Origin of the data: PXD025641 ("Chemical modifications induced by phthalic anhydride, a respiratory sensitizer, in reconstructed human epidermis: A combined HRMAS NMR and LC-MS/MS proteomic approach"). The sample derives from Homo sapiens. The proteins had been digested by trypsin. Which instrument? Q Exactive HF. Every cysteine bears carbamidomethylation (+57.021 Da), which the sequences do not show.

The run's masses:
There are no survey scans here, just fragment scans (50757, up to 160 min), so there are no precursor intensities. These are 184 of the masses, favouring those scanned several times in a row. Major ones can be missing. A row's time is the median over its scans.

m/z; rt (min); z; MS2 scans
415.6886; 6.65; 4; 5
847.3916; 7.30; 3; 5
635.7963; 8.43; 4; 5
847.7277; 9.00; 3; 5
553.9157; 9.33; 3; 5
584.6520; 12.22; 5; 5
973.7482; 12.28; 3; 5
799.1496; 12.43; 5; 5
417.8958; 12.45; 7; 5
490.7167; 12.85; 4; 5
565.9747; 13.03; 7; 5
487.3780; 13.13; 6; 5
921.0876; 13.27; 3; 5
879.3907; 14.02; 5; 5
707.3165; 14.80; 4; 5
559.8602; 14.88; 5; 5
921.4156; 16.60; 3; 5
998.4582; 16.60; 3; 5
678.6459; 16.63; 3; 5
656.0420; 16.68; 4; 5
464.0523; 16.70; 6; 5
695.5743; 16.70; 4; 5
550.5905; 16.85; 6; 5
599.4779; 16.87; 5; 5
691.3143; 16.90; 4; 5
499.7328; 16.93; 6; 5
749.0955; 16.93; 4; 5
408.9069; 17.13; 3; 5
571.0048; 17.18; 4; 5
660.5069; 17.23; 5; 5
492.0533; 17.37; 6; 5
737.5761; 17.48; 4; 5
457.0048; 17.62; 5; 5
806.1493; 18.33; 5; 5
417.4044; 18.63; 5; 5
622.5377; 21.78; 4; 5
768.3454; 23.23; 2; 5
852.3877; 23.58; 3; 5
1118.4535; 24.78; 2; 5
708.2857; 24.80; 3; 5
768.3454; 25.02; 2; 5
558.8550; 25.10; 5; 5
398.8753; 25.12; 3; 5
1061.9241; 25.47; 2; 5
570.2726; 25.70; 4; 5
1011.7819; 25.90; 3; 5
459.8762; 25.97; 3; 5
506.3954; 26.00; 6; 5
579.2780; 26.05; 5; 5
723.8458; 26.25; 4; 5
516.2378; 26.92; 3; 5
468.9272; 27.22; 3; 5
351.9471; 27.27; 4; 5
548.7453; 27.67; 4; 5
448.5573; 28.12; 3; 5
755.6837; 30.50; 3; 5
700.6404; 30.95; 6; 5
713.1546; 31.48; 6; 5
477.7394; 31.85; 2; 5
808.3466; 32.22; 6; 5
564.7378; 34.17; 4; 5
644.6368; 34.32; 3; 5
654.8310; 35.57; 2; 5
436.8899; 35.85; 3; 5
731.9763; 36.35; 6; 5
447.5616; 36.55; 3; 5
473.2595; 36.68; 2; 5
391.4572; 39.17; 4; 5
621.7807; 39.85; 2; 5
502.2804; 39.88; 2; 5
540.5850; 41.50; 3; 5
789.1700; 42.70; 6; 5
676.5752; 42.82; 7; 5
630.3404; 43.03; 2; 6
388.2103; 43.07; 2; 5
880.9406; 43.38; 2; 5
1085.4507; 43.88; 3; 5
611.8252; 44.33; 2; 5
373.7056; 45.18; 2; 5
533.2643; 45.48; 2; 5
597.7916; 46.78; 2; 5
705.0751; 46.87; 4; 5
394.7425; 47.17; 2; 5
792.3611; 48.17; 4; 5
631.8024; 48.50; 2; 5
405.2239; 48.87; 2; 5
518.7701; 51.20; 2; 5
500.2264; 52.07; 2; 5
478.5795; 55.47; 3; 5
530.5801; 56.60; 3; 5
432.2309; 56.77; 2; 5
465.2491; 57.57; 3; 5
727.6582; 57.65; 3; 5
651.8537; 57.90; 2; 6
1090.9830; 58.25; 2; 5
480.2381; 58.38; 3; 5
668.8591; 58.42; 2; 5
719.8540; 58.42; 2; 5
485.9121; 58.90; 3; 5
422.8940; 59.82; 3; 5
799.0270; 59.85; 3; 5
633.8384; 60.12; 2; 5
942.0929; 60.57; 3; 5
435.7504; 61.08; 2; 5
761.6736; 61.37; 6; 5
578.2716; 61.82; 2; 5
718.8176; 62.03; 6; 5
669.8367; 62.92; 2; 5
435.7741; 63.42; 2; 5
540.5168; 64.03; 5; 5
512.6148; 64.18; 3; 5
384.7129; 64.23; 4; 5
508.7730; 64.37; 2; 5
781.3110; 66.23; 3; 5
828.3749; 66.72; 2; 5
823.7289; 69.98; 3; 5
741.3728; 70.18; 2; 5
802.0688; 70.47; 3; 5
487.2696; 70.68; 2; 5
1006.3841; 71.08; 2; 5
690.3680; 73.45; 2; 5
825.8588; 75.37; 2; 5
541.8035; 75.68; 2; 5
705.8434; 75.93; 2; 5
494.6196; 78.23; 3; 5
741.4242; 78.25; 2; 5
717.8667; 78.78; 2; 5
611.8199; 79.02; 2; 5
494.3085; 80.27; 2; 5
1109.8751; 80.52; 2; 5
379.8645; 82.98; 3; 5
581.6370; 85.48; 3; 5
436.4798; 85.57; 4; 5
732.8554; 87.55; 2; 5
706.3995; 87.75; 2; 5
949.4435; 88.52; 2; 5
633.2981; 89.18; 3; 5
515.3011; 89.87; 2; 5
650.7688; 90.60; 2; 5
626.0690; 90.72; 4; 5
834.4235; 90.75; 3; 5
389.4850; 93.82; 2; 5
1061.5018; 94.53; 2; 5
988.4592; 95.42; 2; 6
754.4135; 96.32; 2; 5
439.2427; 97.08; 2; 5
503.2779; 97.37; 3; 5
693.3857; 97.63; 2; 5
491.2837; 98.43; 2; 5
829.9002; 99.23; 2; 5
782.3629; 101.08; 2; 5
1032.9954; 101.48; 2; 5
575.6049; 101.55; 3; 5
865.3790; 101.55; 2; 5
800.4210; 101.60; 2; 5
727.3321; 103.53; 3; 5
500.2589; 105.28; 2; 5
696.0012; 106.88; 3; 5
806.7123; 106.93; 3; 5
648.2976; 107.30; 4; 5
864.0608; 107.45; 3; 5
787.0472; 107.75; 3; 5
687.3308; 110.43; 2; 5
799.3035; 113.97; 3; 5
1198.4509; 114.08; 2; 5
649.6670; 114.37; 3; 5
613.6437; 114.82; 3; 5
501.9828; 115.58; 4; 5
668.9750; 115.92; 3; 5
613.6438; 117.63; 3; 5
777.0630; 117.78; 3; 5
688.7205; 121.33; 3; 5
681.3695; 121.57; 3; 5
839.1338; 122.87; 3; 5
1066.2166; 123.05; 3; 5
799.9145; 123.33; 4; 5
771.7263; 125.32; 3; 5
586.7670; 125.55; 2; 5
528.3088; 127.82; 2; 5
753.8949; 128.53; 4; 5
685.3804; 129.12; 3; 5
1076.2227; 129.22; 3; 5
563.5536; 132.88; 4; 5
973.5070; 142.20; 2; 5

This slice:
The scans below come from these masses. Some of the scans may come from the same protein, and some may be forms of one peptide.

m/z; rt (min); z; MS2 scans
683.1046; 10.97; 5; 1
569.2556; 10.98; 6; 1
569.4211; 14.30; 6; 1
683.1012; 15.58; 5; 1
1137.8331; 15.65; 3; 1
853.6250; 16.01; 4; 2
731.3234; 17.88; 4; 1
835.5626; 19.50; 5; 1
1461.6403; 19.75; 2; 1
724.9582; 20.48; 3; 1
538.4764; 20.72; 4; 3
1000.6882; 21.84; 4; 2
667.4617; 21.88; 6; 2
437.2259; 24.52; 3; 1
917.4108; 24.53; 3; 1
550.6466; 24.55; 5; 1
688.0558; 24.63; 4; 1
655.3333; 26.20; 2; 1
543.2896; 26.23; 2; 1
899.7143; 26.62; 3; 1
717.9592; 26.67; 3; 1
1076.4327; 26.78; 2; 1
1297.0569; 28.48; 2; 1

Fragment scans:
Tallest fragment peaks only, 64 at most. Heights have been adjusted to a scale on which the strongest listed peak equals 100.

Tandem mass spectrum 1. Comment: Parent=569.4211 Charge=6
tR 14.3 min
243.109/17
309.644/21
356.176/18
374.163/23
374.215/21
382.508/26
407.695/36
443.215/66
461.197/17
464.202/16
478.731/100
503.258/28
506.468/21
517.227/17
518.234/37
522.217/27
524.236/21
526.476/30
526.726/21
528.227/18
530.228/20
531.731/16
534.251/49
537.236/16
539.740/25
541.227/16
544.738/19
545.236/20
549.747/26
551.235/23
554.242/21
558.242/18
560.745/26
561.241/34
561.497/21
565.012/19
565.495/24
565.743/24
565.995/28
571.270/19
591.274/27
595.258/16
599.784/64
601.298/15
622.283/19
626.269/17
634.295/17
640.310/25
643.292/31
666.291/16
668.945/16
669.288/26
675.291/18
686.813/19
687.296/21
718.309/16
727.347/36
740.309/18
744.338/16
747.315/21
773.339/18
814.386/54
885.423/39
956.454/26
Best match: AGHGHSAESSRQSGTHHAENSSGGQAASSHEQAR at M+1
P(correct): 0.45
Alternatives: AGHGHSAESSRQSGTHHAEN[+0.9840]SSGGQAASSHEQAR (confidence 0.40)
Protein: Filaggrin (FLG, P20930)
Peak identities under the best match:
mz,ion
243.109,internal GGQ
309.644,b7++
374.163,b8++
374.215,y3+
407.695,y7++
443.215,y8++
461.197,b10++
478.731,y9++
503.258,y4+
534.251,y10-NH3++
571.270,y11++
591.274,y12-NH3++
599.784,y12++
634.295,y13-H2O++
640.310,y5+
643.292,y13++
666.291,b14-H2O++
675.291,b14++
686.813,y14++
727.347,y6+
747.315,b8+
814.386,y7+
885.423,y8+
956.454,y9+

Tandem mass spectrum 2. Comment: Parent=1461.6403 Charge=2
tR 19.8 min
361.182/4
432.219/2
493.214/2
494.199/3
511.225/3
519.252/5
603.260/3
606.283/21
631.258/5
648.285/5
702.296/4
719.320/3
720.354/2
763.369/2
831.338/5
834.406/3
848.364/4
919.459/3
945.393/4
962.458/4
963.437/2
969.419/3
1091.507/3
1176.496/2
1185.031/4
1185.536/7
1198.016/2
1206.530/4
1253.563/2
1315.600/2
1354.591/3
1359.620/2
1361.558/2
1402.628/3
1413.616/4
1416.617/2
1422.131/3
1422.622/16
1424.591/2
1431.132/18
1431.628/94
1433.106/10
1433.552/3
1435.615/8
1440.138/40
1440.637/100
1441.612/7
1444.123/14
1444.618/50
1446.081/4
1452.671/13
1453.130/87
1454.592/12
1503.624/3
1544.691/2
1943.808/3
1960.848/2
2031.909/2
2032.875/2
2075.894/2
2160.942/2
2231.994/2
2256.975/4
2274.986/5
Best match: QSGTHHAENSSGGQAASSHEQAR[+0.9840]SSAGER
P(correct): 0.90
Protein: Filaggrin (FLG, P20930)
Peak identities:
mz,ion
361.182,y3+
432.219,y4+
493.214,b5-H2O+
494.199,b5-NH3+
511.225,b5+
519.252,y5+
606.283,y6+
631.258,b6-NH3+
648.285,b6+
702.296,b7-NH3+
719.320,b7+
763.369,y7+
831.338,b8-NH3+
834.406,y8+
848.364,b8+
962.458,y9+
1091.507,y10+
1198.016,y24-NH3++
1206.530,y24++
1315.600,y12+
1402.628,y13+
1453.130,precursor-NH3++
1503.624,b16-NH3+
1544.691,y15+
2256.975,y23-H2O+
2274.986,y23+

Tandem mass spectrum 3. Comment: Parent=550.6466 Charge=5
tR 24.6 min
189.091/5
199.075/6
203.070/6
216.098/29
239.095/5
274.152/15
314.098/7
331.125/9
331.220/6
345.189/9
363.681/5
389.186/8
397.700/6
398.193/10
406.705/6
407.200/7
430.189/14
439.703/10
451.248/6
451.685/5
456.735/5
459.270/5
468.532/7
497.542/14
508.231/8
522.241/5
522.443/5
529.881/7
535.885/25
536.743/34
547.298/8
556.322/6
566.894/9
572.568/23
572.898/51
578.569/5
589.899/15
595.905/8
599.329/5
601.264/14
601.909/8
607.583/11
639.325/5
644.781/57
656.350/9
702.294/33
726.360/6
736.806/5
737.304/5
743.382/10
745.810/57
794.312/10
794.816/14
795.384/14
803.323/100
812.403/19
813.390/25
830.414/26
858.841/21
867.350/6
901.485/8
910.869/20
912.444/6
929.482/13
Best match: TSRPR[+0.9840]GSSVSQDSDSEGHSEDSERR
P(correct): 0.85
Protein: Filaggrin (FLG, P20930)
Peak identities:
mz,ion
216.098,internal SQ
274.152,y4++
331.125,internal SQD
331.220,y2+
345.189,b3+
363.681,b7-NH3++
406.705,b8-H2O++
407.200,b8-NH3++
430.189,y11+++
439.703,y7++
456.735,b9-NH3++
468.532,y12+++
497.542,y13+++
508.231,y8++
535.885,y14+++
536.743,y9++
547.298,y4+
578.569,y15+++
599.329,b5+
601.264,y10++
607.583,y16+++
639.325,b6-NH3+
644.781,y11++
656.350,b6+
702.294,y12++
726.360,b7-NH3+
736.806,y13-H2O++
737.304,y13-NH3++
743.382,b7+
745.810,y13++
794.312,y14-H2O++
794.816,y14-NH3++
803.323,y14++
812.403,b8-H2O+
813.390,b8-NH3+
830.414,b8+
858.841,y15-NH3++
867.350,y15++
901.485,a9+
910.869,y16++
929.482,b9+

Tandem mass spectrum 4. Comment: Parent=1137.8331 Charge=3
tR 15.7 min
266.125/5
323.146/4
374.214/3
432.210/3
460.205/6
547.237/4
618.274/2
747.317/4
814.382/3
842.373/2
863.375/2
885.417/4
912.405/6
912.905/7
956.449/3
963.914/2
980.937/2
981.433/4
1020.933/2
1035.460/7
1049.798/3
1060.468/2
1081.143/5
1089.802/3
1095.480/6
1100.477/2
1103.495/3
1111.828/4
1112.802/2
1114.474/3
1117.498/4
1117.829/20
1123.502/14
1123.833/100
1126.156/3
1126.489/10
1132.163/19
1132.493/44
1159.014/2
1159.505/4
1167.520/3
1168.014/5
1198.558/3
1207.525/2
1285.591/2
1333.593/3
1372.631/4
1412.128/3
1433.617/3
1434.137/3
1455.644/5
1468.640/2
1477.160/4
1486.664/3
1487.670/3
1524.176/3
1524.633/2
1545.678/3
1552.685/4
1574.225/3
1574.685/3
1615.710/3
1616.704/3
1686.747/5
Best match: AGHGHSAESSR[+0.9840]QSGTHHAENSSGGQAASSHEQAR
P(correct): 0.95
Protein: Filaggrin (FLG, P20930)
Peak identities:
mz,ion
266.125,b3+
323.146,b4+
374.214,y3+
432.210,a5+
460.205,b5+
547.237,b6+
618.274,b7+
747.317,b8+
814.382,y7+
863.375,b17++
885.417,y8+
912.405,y18++
912.905,y18++ isotope
956.449,y9+
980.937,y19++
981.433,y19++ isotope
1103.495,y22++
1132.163,precursor-NH3+++
1132.493,precursor-NH3+++ isotope
1167.520,y23++
1168.014,y23++ isotope
1198.558,y12+
1285.591,y13+
1372.631,y14+
1433.617,b15-H2O+
1468.640,y15-H2O+
1486.664,y15+
1487.670,y15+ isotope
1615.710,y16+
1616.704,y16+ isotope
1686.747,y17+

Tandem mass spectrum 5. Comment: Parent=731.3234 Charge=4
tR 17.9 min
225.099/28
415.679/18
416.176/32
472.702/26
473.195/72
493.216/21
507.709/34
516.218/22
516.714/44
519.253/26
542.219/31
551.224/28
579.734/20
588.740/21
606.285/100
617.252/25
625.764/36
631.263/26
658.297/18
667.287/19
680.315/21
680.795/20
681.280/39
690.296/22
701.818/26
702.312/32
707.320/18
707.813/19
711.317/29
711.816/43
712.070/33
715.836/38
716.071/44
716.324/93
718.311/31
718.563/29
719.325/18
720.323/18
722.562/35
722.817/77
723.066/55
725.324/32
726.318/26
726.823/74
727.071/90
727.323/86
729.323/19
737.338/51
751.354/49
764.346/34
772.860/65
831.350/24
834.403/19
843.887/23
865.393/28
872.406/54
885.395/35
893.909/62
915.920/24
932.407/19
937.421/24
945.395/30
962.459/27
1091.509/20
Same neutral mass as scan 2, in a different charge state, but 2 min earlier. Recurring here: scan 2's b7+, y5+, y6+, y8+, y9+ and y10+.
Best match: QSGTHHAENSSGGQAASSHEQAR[+0.9840]SSAGER
P(correct): 0.85
Alternatives: QSGTHHAENSSGGQAASSHEQ[+0.9840]ARSSAGER (confidence 0.05)
Protein: Filaggrin (FLG, P20930)
Peak identities under the best match:
mz,ion
225.099,internal SH
415.679,b8-H2O++
416.176,b8-NH3++
472.702,b9-H2O++
473.195,b9-NH3++
493.216,b5-H2O+
516.218,b10-H2O++
516.714,b10-NH3++
519.253,y5+
588.740,b12-NH3++
606.285,y6+
617.252,b13-NH3++
625.764,b13++
631.263,b6-NH3+
658.297,y12++
680.795,b14-H2O++
681.280,b14-NH3++
701.818,y13++
719.325,b7+
726.823,precursor-H2O++++
727.071,precursor-NH3++++
727.323,precursor-NH3++++ isotope
737.338,y14++
764.346,y15-NH3++
772.860,y15++
831.350,b8-NH3+
834.403,y8+
865.393,y17++
885.395,y18-NH3++
893.909,y18++
937.421,y19++
945.395,b9-NH3+
962.459,y9+
1091.509,y10+

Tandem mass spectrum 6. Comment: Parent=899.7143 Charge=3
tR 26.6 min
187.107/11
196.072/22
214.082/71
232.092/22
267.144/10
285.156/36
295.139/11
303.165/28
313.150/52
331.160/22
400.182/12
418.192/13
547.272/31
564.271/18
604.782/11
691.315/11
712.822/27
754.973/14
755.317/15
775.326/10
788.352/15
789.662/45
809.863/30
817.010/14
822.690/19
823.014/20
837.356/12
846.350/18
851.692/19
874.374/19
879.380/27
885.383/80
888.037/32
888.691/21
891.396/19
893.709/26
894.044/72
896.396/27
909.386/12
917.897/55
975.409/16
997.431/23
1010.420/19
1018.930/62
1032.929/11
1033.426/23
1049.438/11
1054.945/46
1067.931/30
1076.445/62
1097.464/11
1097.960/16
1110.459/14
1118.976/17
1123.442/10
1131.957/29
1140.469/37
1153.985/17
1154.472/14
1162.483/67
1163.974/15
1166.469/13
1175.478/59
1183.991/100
Best match: GSSVSQDSDSEGHSEDSER[+0.9840]RSGSASR
P(correct): 0.60
Alternatives: GSSVSQDSDSEGHSEDSERR[+0.9840]SGSASR (confidence 0.30)
Protein: Filaggrin (FLG, P20930)
Peak identities under the best match:
mz,ion
187.107,internal SV
214.082,b3-H2O+
232.092,b3+
303.165,a4+
313.150,b4-H2O+
331.160,b4+
400.182,b5-H2O+
418.192,b5+
547.272,y10++
564.271,y6+
604.782,y11++
712.822,y13++
809.863,y15++
851.692,y24+++
874.374,y16++
893.709,precursor-H2O+++
894.044,precursor-NH3+++
909.386,y17-NH3++
917.897,y17++
975.409,y18++
1010.420,y19-NH3++
1018.930,y19++
1067.931,y20-NH3++
1076.445,y20++
1131.957,y21-NH3++
1140.469,y21++
1175.478,y22-NH3++
1183.991,y22++

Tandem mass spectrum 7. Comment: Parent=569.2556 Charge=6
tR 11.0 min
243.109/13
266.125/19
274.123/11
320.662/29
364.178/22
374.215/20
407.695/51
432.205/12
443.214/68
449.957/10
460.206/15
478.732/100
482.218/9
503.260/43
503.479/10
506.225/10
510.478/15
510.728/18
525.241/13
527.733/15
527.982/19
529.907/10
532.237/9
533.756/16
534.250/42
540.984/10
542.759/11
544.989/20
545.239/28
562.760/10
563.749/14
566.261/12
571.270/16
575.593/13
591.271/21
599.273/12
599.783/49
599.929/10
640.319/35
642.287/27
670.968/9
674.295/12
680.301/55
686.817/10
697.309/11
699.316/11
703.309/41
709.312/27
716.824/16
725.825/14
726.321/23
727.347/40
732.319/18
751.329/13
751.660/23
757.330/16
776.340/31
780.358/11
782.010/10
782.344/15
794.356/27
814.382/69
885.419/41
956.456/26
Relative to scan 4, this peptide measures about 0.99 Da lighter. Shared peaks include that scan's b3+, b5+, y3+, y7+, y8+ and y9+.
Best match: AGHGHSAESSRQSGTHHAENSSGGQAASSHEQAR
P(correct): 0.99
Protein: Filaggrin (FLG, P20930)
Peak identities:
mz,ion
243.109,internal GGQ
266.125,b3+
274.123,b6++
320.662,y5++
364.178,y6++
374.215,y3+
407.695,y7++
443.214,y8++
460.206,b5+
478.732,y9++
503.260,y4+
529.907,b16+++
533.756,y10-H2O++
534.250,y10-NH3++
542.759,y10++
562.760,y11-NH3++
566.261,precursor-H2O^6
571.270,y11++
575.593,b17+++
591.271,y12-NH3++
599.273,b18+++
599.783,y12++
640.319,y5+
642.287,b19+++
680.301,b20+++
686.817,y14++
709.312,b21+++
716.824,b15-H2O++
725.825,b15++
726.321,b15++ isotope
727.347,y6+
757.330,b23+++
776.340,b24+++
794.356,b16++
814.382,y7+
885.419,y8+
956.456,y9+

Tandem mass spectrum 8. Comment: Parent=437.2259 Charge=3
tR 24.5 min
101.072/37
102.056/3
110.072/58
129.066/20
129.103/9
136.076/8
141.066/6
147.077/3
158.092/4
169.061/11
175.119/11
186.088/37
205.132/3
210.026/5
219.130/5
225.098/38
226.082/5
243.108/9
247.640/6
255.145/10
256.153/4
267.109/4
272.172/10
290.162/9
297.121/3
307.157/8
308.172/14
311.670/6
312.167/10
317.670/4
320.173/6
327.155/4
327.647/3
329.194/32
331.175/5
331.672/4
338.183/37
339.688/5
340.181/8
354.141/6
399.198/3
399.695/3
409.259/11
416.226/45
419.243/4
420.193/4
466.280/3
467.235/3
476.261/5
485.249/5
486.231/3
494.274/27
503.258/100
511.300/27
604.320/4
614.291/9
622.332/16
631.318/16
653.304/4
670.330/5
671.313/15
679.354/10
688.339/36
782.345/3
Best match: HSLVGQGQSSGPR
P(correct): 0.99
Protein: Filaggrin (FLG, P20930)
Peak identities:
mz,ion
101.072,imm(Q)
110.072,imm(H)
158.092,y1-NH3+
175.119,y1+
186.088,internal GQ
219.130,b4++
225.098,b2+
243.108,internal GQG
247.640,b5++
255.145,y2-NH3+
272.172,y2+
307.157,y6-H2O++
311.670,b6++
312.167,y3-NH3+
320.173,b3-H2O+
329.194,y3+
331.175,b7-H2O++
338.183,b3+
340.181,b7++
399.198,y4-NH3+
399.695,y8-H2O++
416.226,y4+
419.243,b4-H2O+
466.280,a5+
476.261,b5-H2O+
485.249,y5-H2O+
486.231,y5-NH3+
494.274,b5+
503.258,y5+
604.320,b6-H2O+
614.291,y6-NH3+
622.332,b6+
631.318,y6+
670.330,y7-H2O+
671.313,y7-NH3+
679.354,b7+
688.339,y7+

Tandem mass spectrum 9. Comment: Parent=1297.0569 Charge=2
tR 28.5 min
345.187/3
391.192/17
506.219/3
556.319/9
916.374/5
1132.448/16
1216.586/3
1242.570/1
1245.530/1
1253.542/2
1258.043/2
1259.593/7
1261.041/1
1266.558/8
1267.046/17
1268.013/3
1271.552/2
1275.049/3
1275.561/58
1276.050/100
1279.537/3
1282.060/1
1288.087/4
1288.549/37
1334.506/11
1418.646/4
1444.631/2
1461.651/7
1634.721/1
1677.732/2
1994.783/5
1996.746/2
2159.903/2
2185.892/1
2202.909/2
Best match: TSRPR[+0.9840]GSSVSQDSDSEGHSEDSER
P(correct): 0.35
Protein: Filaggrin (FLG, P20930), if the peptide is right
Peak identities:
mz,ion
345.187,b3+
391.192,y3+
506.219,y4+
916.374,y8+
1132.448,y10+
1242.570,b12-NH3+
1259.593,b12+
1334.506,y12+
1444.631,b14-NH3+
1461.651,b14+
1677.732,b16+
1994.783,y19+
2185.892,b21-NH3+
2202.909,b21+

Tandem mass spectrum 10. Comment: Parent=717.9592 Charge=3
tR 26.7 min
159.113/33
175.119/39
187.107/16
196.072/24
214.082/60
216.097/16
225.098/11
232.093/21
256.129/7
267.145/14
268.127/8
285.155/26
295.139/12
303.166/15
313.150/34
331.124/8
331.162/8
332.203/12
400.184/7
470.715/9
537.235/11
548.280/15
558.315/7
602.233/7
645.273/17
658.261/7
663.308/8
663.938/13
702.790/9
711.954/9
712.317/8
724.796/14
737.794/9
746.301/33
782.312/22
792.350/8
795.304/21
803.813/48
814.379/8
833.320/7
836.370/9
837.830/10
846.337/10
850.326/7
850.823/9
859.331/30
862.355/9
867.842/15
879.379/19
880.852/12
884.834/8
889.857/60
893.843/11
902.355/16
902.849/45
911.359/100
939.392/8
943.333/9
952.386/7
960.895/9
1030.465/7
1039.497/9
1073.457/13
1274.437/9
Best match: GSSVSQDSDSEGHSEDSER[+0.9840]R
P(correct): 0.90
Protein: Filaggrin (FLG, P20930)
Peak identities:
mz,ion
159.113,internal SV-CO
175.119,y1+
187.107,internal SV
214.082,b3-H2O+
216.097,internal SQ
225.098,internal HS
232.093,b3+
303.166,a4+
313.150,b4-H2O+
331.124,internal SQD
331.162,b4+
332.203,y2+
400.184,b5-H2O+
537.235,y9++
548.280,y4+
645.273,y11++
663.308,y5+
702.790,y12++
711.954,precursor-H2O+++
737.794,y13-NH3++
746.301,y13++
792.350,y6+
795.304,y14-NH3++
803.813,y14++
859.331,y15-NH3++
862.355,y7-NH3+
867.842,y15++
879.379,y7+
902.355,y16-H2O++
902.849,y16-NH3++
911.359,y16++
952.386,y17-NH3++
960.895,y17++
1073.457,y9+

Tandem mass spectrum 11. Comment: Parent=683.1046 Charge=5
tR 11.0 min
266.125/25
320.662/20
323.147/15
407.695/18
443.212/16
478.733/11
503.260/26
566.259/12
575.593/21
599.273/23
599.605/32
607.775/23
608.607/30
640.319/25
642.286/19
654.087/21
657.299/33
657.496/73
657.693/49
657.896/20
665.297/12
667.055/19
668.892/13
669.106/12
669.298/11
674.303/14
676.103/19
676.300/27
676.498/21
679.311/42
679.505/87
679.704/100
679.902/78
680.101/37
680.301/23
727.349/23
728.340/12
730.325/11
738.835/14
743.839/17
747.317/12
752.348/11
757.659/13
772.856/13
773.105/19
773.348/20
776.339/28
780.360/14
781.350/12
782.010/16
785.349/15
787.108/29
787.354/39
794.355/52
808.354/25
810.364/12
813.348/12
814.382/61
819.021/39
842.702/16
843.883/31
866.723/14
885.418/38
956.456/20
Best match: AGHGHSAESSRQSGTHHAENSSGGQAASSHEQAR at M+1
P(correct): 0.90
Protein: Filaggrin (FLG, P20930)
Peak identities:
mz,ion
266.125,b3+
320.662,y5++
323.147,b4+
407.695,y7++
443.212,y8++
478.733,y9++
503.260,y4+
575.593,b17+++
599.273,b18+++
599.605,b18+++ isotope
608.607,y18+++
640.319,y5+
642.286,b19+++
657.299,y32^5
657.496,y32^5 isotope
657.693,y32^5 2nd isotope
657.896,y32^5 3rd isotope
679.505,precursor-NH3^5
679.704,precursor-NH3^5 isotope
679.902,precursor-NH3^5 2nd isotope
680.101,precursor-NH3^5 3rd isotope
680.301,b20+++
727.349,y6+
743.839,y15++
747.317,b8+
776.339,b24+++
785.349,b16-H2O++
794.355,b16++
808.354,y16++
814.382,y7+
819.021,b25+++
842.702,b26+++
843.883,y17++
885.418,y8+
956.456,y9+

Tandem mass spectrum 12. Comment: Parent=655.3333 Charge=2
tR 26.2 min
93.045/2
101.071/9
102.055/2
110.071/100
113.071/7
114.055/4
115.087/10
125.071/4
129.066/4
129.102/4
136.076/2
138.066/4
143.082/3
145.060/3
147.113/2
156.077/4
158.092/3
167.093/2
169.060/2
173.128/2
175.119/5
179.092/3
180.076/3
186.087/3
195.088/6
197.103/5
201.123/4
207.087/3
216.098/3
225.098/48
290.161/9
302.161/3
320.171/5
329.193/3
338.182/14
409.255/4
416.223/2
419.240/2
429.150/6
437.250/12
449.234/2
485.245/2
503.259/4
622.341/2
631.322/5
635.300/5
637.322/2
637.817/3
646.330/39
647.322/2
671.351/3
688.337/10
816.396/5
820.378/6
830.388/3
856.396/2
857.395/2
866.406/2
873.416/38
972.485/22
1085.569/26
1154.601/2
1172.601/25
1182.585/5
Same neutral mass as scan 8, in a different charge state, but 2 min later. Recurring here: scan 8's b2+, b3+, y1+, y3+, y4+, y5+ and y7+.
Best match: HSLVGQGQSSGPR
P(correct): 0.99
Protein: Filaggrin (FLG, P20930)
Peak identities:
mz,ion
101.071,imm(Q)
110.071,imm(H)
145.060,internal SG
158.092,y1-NH3+
173.128,internal SL-CO
175.119,y1+
186.087,internal GQ
197.103,a2+
201.123,internal SL
207.087,b2-H2O+
216.098,internal QS
225.098,b2+
320.171,b3-H2O+
329.193,y3+
338.182,b3+
409.255,a4+
416.223,y4+
419.240,b4-H2O+
437.250,b4+
485.245,y5-H2O+
503.259,y5+
646.330,precursor-H2O++
688.337,y7+
816.396,y8+
856.396,y9-NH3+
873.416,y9+
972.485,y10+
1085.569,y11+
1154.601,y12-H2O+
1172.601,y12+

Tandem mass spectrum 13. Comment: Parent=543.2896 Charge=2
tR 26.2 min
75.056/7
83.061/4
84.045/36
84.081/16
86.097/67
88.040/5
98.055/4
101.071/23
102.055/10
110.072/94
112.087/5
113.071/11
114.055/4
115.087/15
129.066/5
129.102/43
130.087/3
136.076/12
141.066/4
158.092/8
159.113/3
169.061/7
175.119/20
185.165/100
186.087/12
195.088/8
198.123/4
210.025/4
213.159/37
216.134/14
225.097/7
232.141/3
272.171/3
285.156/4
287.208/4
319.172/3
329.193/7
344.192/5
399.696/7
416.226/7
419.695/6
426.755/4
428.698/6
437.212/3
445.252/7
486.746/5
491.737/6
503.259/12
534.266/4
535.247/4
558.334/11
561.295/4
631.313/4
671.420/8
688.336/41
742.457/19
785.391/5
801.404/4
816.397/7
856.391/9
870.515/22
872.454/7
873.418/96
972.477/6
Against scan 12, the neutral mass is about 224.09 Da lighter. Shared peaks include that scan's y1+, y3+, y4+, y5+, y7+, y8+, y9+ and y10+. Shifted by that mass: that scan's b4+ to 213.159 (b2+ here).
Best match: LVGQGQSSGPR
P(correct): 0.99
Protein: Filaggrin (FLG, P20930)
Peak identities:
mz,ion
84.045,imm(Q-NH3)
86.097,imm(L/I)
101.071,imm(Q)
112.087,imm(R-NH3)
158.092,y1-NH3+
175.119,y1+
185.165,a2+
186.087,internal GQ
213.159,b2+
272.171,y2+
285.156,internal VGQ
329.193,y3+
399.696,y8-H2O++
416.226,y4+
428.698,y9-NH3++
437.212,y9++
486.746,y10++
503.259,y5+
631.313,y6+
688.336,y7+
816.397,y8+
856.391,y9-NH3+
873.418,y9+
972.477,y10+

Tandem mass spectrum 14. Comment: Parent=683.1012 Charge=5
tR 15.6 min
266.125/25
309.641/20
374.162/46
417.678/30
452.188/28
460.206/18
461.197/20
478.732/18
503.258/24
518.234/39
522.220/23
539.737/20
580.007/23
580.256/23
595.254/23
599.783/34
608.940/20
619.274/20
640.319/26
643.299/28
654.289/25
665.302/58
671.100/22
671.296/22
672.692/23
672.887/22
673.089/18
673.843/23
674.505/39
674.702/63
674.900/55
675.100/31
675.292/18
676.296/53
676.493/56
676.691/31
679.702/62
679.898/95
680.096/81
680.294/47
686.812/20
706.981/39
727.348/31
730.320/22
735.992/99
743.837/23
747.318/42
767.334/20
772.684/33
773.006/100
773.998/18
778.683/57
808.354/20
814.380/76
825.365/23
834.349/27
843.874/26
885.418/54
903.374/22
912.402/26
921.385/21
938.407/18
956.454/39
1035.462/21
Same neutral mass as scan 4, in a different charge state and at about the same time. Shared peaks include scan 4's b3+, b5+, b8+, y7+, y8+, y9+ and y18++.
Best match: AGHGHSAESSR[+0.9840]QSGTHHAENSSGGQAASSHEQAR
P(correct): 0.90
Protein: Filaggrin (FLG, P20930)
Peak identities:
mz,ion
266.125,b3+
309.641,b7++
374.162,b8++
417.678,b9++
452.188,b10-H2O++
460.206,b5+
461.197,b10++
478.732,y9++
503.258,y4+
539.737,b11++
595.254,b12-NH3++
599.783,y12++
640.319,y5+
643.299,y13++
654.289,y19+++
679.702,precursor-NH3^5
679.898,precursor-NH3^5 isotope
680.096,precursor-NH3^5 2nd isotope
680.294,precursor-NH3^5 3rd isotope
686.812,y14++
706.981,y21+++
727.348,y6+
735.992,y22+++
743.837,y15++
747.318,b8+
778.683,y23+++
808.354,y16++
814.380,y7+
834.349,b9+
843.874,y17++
885.418,y8+
903.374,b10-H2O+
912.402,y18++
921.385,b10+
956.454,y9+

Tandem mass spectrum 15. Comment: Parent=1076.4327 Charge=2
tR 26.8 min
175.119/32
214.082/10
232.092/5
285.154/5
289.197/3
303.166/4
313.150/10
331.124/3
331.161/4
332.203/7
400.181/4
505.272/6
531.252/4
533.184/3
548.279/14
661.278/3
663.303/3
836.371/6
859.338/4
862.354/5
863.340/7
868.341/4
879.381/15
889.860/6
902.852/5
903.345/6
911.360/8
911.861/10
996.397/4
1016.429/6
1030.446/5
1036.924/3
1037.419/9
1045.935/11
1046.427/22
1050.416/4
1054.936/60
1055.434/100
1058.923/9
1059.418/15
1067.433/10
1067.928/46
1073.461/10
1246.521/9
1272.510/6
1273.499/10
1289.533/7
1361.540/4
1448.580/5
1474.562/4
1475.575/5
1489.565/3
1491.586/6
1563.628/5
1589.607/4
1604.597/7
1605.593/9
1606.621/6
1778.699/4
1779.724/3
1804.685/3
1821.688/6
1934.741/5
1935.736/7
Same neutral mass as scan 10, at another charge and at about the same time. Shared peaks include scan 10's b4+, y1+, y2+, y4+, y5+, y7+, y9+ and y16++.
Best match: GSSVSQDSDSEGHSEDSER[+0.9840]R
P(correct): 0.80
Alternatives: GSSVSQDSDSEGHSEDSERR[+0.9840] (confidence 0.10)
Protein: Filaggrin (FLG, P20930)
Peak identities under the best match:
mz,ion
175.119,y1+
214.082,b3-H2O+
232.092,b3+
303.166,a4+
313.150,b4-H2O+
331.124,internal SQD
331.161,b4+
332.203,y2+
400.181,b5-H2O+
531.252,y4-NH3+
548.279,y4+
661.278,b7+
663.303,y5+
859.338,y15-NH3++
862.354,y7-NH3+
863.340,b9+
879.381,y7+
902.852,y16-NH3++
903.345,y16-NH3++ isotope
911.360,y16++
911.861,y16++ isotope
1016.429,y8+
1055.434,y9-H2O+
1067.433,precursor-H2O++
1067.928,precursor-NH3++
1073.461,y9+
1272.510,y11-NH3+
1273.499,b13+
1289.533,y11+
1474.562,y13-NH3+
1475.575,y13-NH3+ isotope
1489.565,b15+
1491.586,y13+
1589.607,y14-NH3+
1604.597,b16+
1605.593,b16+ isotope
1606.621,y14+
1804.685,y16-NH3+
1821.688,y16+

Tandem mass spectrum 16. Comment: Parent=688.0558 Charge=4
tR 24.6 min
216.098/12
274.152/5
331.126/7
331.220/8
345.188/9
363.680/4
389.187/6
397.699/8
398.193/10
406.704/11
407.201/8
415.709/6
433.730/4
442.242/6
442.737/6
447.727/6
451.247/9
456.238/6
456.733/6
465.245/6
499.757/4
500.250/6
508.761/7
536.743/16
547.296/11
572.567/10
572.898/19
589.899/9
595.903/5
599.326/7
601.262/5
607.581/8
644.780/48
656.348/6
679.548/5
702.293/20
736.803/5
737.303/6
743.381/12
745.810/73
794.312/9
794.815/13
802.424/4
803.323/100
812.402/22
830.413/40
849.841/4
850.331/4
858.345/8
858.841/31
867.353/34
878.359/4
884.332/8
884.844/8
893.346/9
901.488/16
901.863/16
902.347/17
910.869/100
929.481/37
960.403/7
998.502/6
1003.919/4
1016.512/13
The same neutral mass as scan 3, at another charge and at about the same time. The peaks in common include scan 3's y10++, y11++, y12++, y13++, y14++, y15++, y16++ and y16+++.
Best match: TSRPR[+0.9840]GSSVSQDSDSEGHSEDSERR
P(correct): 0.90
Protein: Filaggrin (FLG, P20930)
Peak identities:
mz,ion
216.098,internal SQ
274.152,y4++
331.126,internal SQD
331.220,y2+
345.188,b3+
363.680,b7-NH3++
406.704,b8-H2O++
407.201,b8-NH3++
415.709,b8++
442.242,b4+
456.238,b9-H2O++
456.733,b9-NH3++
465.245,b9++
499.757,b10-H2O++
500.250,b10-NH3++
508.761,b10++
536.743,y9++
547.296,y4+
599.326,b5+
601.262,y10++
607.581,y16+++
644.780,y11++
656.348,b6+
702.293,y12++
736.803,y13-H2O++
737.303,y13-NH3++
743.381,b7+
745.810,y13++
794.312,y14-H2O++
794.815,y14-NH3++
803.323,y14++
812.402,b8-H2O+
830.413,b8+
858.345,y15-H2O++
858.841,y15-NH3++
867.353,y15++
901.488,a9+
901.863,y16-H2O++
902.347,y16-NH3++
910.869,y16++
929.481,b9+
960.403,y17++
998.502,b10-H2O+
1003.919,y18++
1016.512,b10+

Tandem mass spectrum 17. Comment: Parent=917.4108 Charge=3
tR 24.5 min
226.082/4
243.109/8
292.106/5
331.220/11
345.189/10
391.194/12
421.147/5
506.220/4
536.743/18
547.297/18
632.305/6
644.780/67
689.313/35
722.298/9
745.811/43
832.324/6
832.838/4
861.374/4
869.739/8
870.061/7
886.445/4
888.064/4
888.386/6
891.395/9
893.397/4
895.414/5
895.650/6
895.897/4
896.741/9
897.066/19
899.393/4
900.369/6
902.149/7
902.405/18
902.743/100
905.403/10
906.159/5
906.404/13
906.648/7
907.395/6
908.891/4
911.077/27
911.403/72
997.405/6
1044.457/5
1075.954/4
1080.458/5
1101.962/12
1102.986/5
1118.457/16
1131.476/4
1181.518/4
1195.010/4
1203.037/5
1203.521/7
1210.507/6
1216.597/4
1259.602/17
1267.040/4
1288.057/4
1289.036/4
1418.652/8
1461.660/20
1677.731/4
Best match: TSRPRGSSVSQ[+0.9840]DSDSEGHSEDSERR at M+1
P(correct): 0.90
Protein: Filaggrin (FLG, P20930)
Peak identities:
mz,ion
331.220,y2+
345.189,b3+
536.743,y9++
547.297,y4+
644.780,y11++
745.811,y13++
861.374,y7-NH3+
911.077,precursor-H2O+++
911.403,precursor-NH3+++
1044.457,b20++
1101.962,b21++
1259.602,b12+
1288.057,b24++
1461.660,b14+
1677.731,b16+

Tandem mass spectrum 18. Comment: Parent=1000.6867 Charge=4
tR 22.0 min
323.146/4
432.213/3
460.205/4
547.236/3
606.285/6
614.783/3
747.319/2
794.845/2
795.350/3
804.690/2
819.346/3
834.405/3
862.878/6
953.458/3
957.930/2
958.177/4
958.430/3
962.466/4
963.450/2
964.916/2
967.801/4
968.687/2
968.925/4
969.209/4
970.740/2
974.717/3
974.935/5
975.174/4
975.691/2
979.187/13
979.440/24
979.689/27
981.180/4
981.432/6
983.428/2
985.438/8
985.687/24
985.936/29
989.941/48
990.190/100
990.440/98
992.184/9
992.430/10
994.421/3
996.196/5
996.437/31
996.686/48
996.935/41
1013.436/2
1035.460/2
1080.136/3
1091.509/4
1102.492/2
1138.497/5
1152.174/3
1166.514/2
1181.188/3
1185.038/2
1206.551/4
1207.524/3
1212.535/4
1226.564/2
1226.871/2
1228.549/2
Best match: AGHGHSAESSRQSGTHHAENSSGGQAASSHEQ[+0.9840]ARSSAGER at M+1
P(correct): 0.85
Protein: Filaggrin (FLG, P20930)
Peak identities:
mz,ion
323.146,b4+
432.213,a5+
460.205,b5+
547.236,b6+
606.285,y6+
614.783,y11++
747.319,b8+
804.690,y24+++
862.878,b17++
962.466,y9+
996.196,precursor-NH3++++
1091.509,y10+
1102.492,y22++

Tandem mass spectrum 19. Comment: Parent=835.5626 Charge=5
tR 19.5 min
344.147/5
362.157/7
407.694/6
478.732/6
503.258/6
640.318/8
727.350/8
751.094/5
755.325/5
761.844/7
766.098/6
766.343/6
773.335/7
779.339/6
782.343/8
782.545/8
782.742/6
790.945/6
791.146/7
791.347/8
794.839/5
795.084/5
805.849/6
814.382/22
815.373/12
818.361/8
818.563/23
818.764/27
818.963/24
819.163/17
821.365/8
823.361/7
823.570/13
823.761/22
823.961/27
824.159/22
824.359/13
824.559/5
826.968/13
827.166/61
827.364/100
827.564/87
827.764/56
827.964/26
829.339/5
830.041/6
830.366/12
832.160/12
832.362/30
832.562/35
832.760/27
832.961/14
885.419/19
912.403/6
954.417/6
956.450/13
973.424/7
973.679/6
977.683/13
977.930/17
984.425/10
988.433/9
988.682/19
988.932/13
Best match: SHHEDRAGHGHSAESSRQ[+0.9840]SGTHHAENSSGGQAASSHEQAR at M+1
P(correct): 0.25
Alternatives: SHHEDRAGHGHSAESSRQSGTHHAEN[+0.9840]SSGGQAASSHEQAR at M+1 (confidence 0.15); SHHEDRAGHGHSAESSRQSGTHHAENSSGGQAASSHEQAR at M+2 (confidence 0.15)
Protein: Filaggrin (FLG, P20930), if the peptide is right
Peak identities under the best match:
mz,ion
344.147,b3-H2O+
362.157,b3+
407.694,y7++
478.732,y9++
503.258,y4+
640.318,y5+
727.350,y6+
814.382,y7+
885.419,y8+
912.403,y18++
956.450,y9+
984.425,b18++

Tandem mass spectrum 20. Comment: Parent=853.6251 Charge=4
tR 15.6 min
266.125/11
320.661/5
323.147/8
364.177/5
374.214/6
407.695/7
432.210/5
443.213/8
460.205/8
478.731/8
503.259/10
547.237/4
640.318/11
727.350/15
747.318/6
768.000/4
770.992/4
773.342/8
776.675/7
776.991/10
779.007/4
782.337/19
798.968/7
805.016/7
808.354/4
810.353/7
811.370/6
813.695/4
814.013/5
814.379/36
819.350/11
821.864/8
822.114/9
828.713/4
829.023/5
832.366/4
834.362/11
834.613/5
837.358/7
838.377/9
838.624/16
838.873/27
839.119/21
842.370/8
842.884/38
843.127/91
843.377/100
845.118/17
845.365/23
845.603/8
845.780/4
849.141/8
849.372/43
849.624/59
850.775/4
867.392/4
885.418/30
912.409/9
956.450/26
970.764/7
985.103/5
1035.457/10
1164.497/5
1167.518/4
Same neutral mass as scan 14, at another charge and at about the same time. Recurring here: that scan's y5+, y6+, y7+, y8+, y9+, y9++, y16++ and y18++.
Best match: AGHGHSAESSR[+0.9840]QSGTHHAENSSGGQAASSHEQAR
P(correct): 0.75
Alternatives: AGHGHSAESSRQSGTHHAENSSGGQAASSHEQAR at M+1 (confidence 0.05)
Protein: Filaggrin (FLG, P20930), if the peptide is right
Peak identities under the best match:
mz,ion
266.125,b3+
320.661,y5++
323.147,b4+
364.177,y6++
374.214,y3+
407.695,y7++
432.210,a5+
443.213,y8++
460.205,b5+
478.731,y9++
503.259,y4+
547.237,b6+
640.318,y5+
727.350,y6+
747.318,b8+
776.675,b24+++
808.354,y16++
814.379,y7+
819.350,b25+++
834.362,b9+
849.372,precursor-NH3++++
849.624,precursor-NH3++++ isotope
885.418,y8+
912.409,y18++
956.450,y9+
1164.497,b24++
1167.518,y23++

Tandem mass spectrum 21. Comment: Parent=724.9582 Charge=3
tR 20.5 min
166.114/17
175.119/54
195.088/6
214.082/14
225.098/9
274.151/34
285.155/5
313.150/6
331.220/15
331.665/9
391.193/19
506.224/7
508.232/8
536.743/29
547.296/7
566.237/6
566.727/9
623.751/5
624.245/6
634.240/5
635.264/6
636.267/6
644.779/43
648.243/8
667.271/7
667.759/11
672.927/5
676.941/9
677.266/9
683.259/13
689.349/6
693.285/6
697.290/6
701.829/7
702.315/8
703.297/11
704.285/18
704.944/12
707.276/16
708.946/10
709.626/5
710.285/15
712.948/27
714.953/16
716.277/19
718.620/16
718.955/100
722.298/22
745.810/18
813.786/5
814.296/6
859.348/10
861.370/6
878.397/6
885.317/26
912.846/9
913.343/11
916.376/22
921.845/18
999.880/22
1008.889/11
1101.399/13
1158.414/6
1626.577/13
Best match: GSSVSQDSDSEGHSEDSERR with a sodium ion in place of a proton (+21.982 Da); the site is not settled
P(correct): 0.40
Protein: Filaggrin (FLG, P20930), if the peptide is right
Peak identities:
mz,ion
166.114,y2++
175.119,y1+
195.088,internal GH
214.082,b3-H2O+
225.098,internal HS
274.151,y4++
313.150,b4-H2O+
331.220,y2+
331.665,y5++
508.232,y8++
536.743,y9++
547.296,y4+
636.267,y11-NH3++
644.779,y11++
648.243,b13++
676.941,y18+++
683.259,b7+
693.285,y12-H2O++
718.955,precursor-H2O+++
745.810,y13++
813.786,b16++
861.370,y7-NH3+
878.397,y7+
885.317,b9+
912.846,y16-H2O++
913.343,y16-NH3++
999.880,b19++
1101.399,b11+
1158.414,b12+
1626.577,b16+

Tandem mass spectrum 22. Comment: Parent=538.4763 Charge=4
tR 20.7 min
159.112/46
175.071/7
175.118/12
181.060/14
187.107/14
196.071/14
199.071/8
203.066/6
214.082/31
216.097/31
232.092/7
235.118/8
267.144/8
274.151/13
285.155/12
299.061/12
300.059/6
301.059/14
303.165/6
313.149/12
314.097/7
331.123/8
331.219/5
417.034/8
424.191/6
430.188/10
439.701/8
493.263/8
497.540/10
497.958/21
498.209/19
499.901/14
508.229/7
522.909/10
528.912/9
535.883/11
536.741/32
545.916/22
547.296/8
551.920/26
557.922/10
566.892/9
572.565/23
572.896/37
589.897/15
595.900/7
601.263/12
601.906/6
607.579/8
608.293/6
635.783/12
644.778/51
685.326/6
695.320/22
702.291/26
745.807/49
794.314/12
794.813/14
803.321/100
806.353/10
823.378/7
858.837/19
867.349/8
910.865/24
Relative to scan 10, the neutral mass is about 0.98 Da lighter. Shared peaks include that scan's b3+ and y1+. Moved by the same mass, divided by the ion's charge: scan 10's y2+ to 331.219, y4+ to 547.296, y9++ to 536.741, y11++ to 644.778, y12++ to 702.291.
Best match: GSSVSQDSDSEGHSEDSERR
P(correct): 0.99
Protein: Filaggrin (FLG, P20930)
Peak identities:
mz,ion
159.112,internal SV-CO
175.071,internal SS
175.118,y1+
187.107,internal SV
203.066,internal DS
214.082,b3-H2O+
216.097,internal SQ
232.092,b3+
274.151,y4++
313.149,b4-H2O+
331.123,internal SQD
331.219,y2+
430.188,y11+++
439.701,y7++
497.540,y13+++
508.229,y8++
535.883,y14+++
536.741,y9++
547.296,y4+
601.263,y10++
607.579,y16+++
644.778,y11++
702.291,y12++
745.807,y13++
794.314,y14-H2O++
794.813,y14-NH3++
803.321,y14++
858.837,y15-NH3++
867.349,y15++
910.865,y16++

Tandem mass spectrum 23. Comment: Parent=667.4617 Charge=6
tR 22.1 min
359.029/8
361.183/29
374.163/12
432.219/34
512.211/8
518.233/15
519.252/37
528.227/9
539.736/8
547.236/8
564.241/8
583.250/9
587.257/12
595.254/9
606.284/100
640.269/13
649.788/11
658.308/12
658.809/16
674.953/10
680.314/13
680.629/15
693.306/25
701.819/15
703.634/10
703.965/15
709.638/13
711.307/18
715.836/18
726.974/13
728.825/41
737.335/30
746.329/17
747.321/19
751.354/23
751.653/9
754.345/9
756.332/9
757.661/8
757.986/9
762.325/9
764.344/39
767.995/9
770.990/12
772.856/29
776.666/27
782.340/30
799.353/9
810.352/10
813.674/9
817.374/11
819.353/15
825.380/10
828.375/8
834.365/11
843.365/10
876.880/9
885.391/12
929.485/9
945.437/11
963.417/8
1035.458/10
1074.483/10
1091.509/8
Best match: AGHGHSAESSRQSGTHHAENSSGGQAASSHEQ[+0.9840]ARSSAGER at M+1
P(correct): 0.90
Protein: Filaggrin (FLG, P20930)
Peak identities:
mz,ion
361.183,y3+
374.163,b8++
432.219,y4+
519.252,y5+
547.236,b6+
606.284,y6+
649.788,y12-NH3++
658.308,y12++
658.809,y12++ isotope
693.306,y13-NH3++
701.819,y13++
728.825,y14-NH3++
737.335,y14++
747.321,b8+
764.344,y15-NH3++
772.856,y15++
828.375,y16-NH3++
885.391,y18-NH3++
945.437,y9-NH3+
1074.483,y10-NH3+
1091.509,y10+

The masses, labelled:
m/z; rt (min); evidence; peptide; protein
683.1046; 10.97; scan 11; AGHGHSAESSRQSGTHHAENSSGGQAASSHEQAR at M+1; FLG
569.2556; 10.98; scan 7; AGHGHSAESSRQSGTHHAENSSGGQAASSHEQAR; FLG
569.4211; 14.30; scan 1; AGHGHSAESSRQSGTHHAENSSGGQAASSHEQAR at M+1 (uncertain); FLG
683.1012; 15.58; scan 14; AGHGHSAESSR[+0.9840]QSGTHHAENSSGGQAASSHEQAR; FLG
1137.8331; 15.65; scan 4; AGHGHSAESSR[+0.9840]QSGTHHAENSSGGQAASSHEQAR; FLG
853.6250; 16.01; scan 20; AGHGHSAESSR[+0.9840]QSGTHHAENSSGGQAASSHEQAR (uncertain); FLG, if the peptide is right
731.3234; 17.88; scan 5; QSGTHHAENSSGGQAASSHEQAR[+0.9840]SSAGER (site uncertain); FLG
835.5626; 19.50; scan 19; SHHEDRAGHGHSAESSRQ[+0.9840]SGTHHAENSSGGQAASSHEQAR at M+1 (only a guess); FLG, if the peptide is right
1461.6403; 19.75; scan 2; QSGTHHAENSSGGQAASSHEQAR[+0.9840]SSAGER; FLG
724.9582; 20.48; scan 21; GSSVSQDSDSEGHSEDSERR with a sodium ion in place of a proton (+21.982 Da) (unlocalised) (only a guess); FLG, if the peptide is right
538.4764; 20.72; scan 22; GSSVSQDSDSEGHSEDSERR; FLG
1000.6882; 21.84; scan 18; AGHGHSAESSRQSGTHHAENSSGGQAASSHEQ[+0.9840]ARSSAGER at M+1; FLG
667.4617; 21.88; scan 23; AGHGHSAESSRQSGTHHAENSSGGQAASSHEQ[+0.9840]ARSSAGER at M+1; FLG
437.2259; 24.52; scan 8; HSLVGQGQSSGPR; FLG
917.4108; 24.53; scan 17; TSRPRGSSVSQ[+0.9840]DSDSEGHSEDSERR at M+1; FLG
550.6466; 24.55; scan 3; TSRPR[+0.9840]GSSVSQDSDSEGHSEDSERR; FLG
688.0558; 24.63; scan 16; TSRPR[+0.9840]GSSVSQDSDSEGHSEDSERR; FLG
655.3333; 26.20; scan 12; HSLVGQGQSSGPR; FLG
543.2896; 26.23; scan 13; LVGQGQSSGPR; FLG
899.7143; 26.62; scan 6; GSSVSQDSDSEGHSEDSER[+0.9840]RSGSASR (site uncertain); FLG
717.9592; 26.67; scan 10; GSSVSQDSDSEGHSEDSER[+0.9840]R; FLG
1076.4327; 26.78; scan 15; GSSVSQDSDSEGHSEDSER[+0.9840]R (site uncertain); FLG
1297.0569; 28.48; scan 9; TSRPR[+0.9840]GSSVSQDSDSEGHSEDSER (only a guess); FLG, if the peptide is right

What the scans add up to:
- Scans 1, 2, 3, 4, 5, 6, 7, 8, 10, 11, 12, 13, 14, 15, 16, 17, 18, 22 and 23: 8 peptides of Filaggrin (FLG, P20930). These scans cover residues 2222-2265 and 2290-2329 of its 4061 residues. Scans 9, 19, 20 and 21 may belong here too.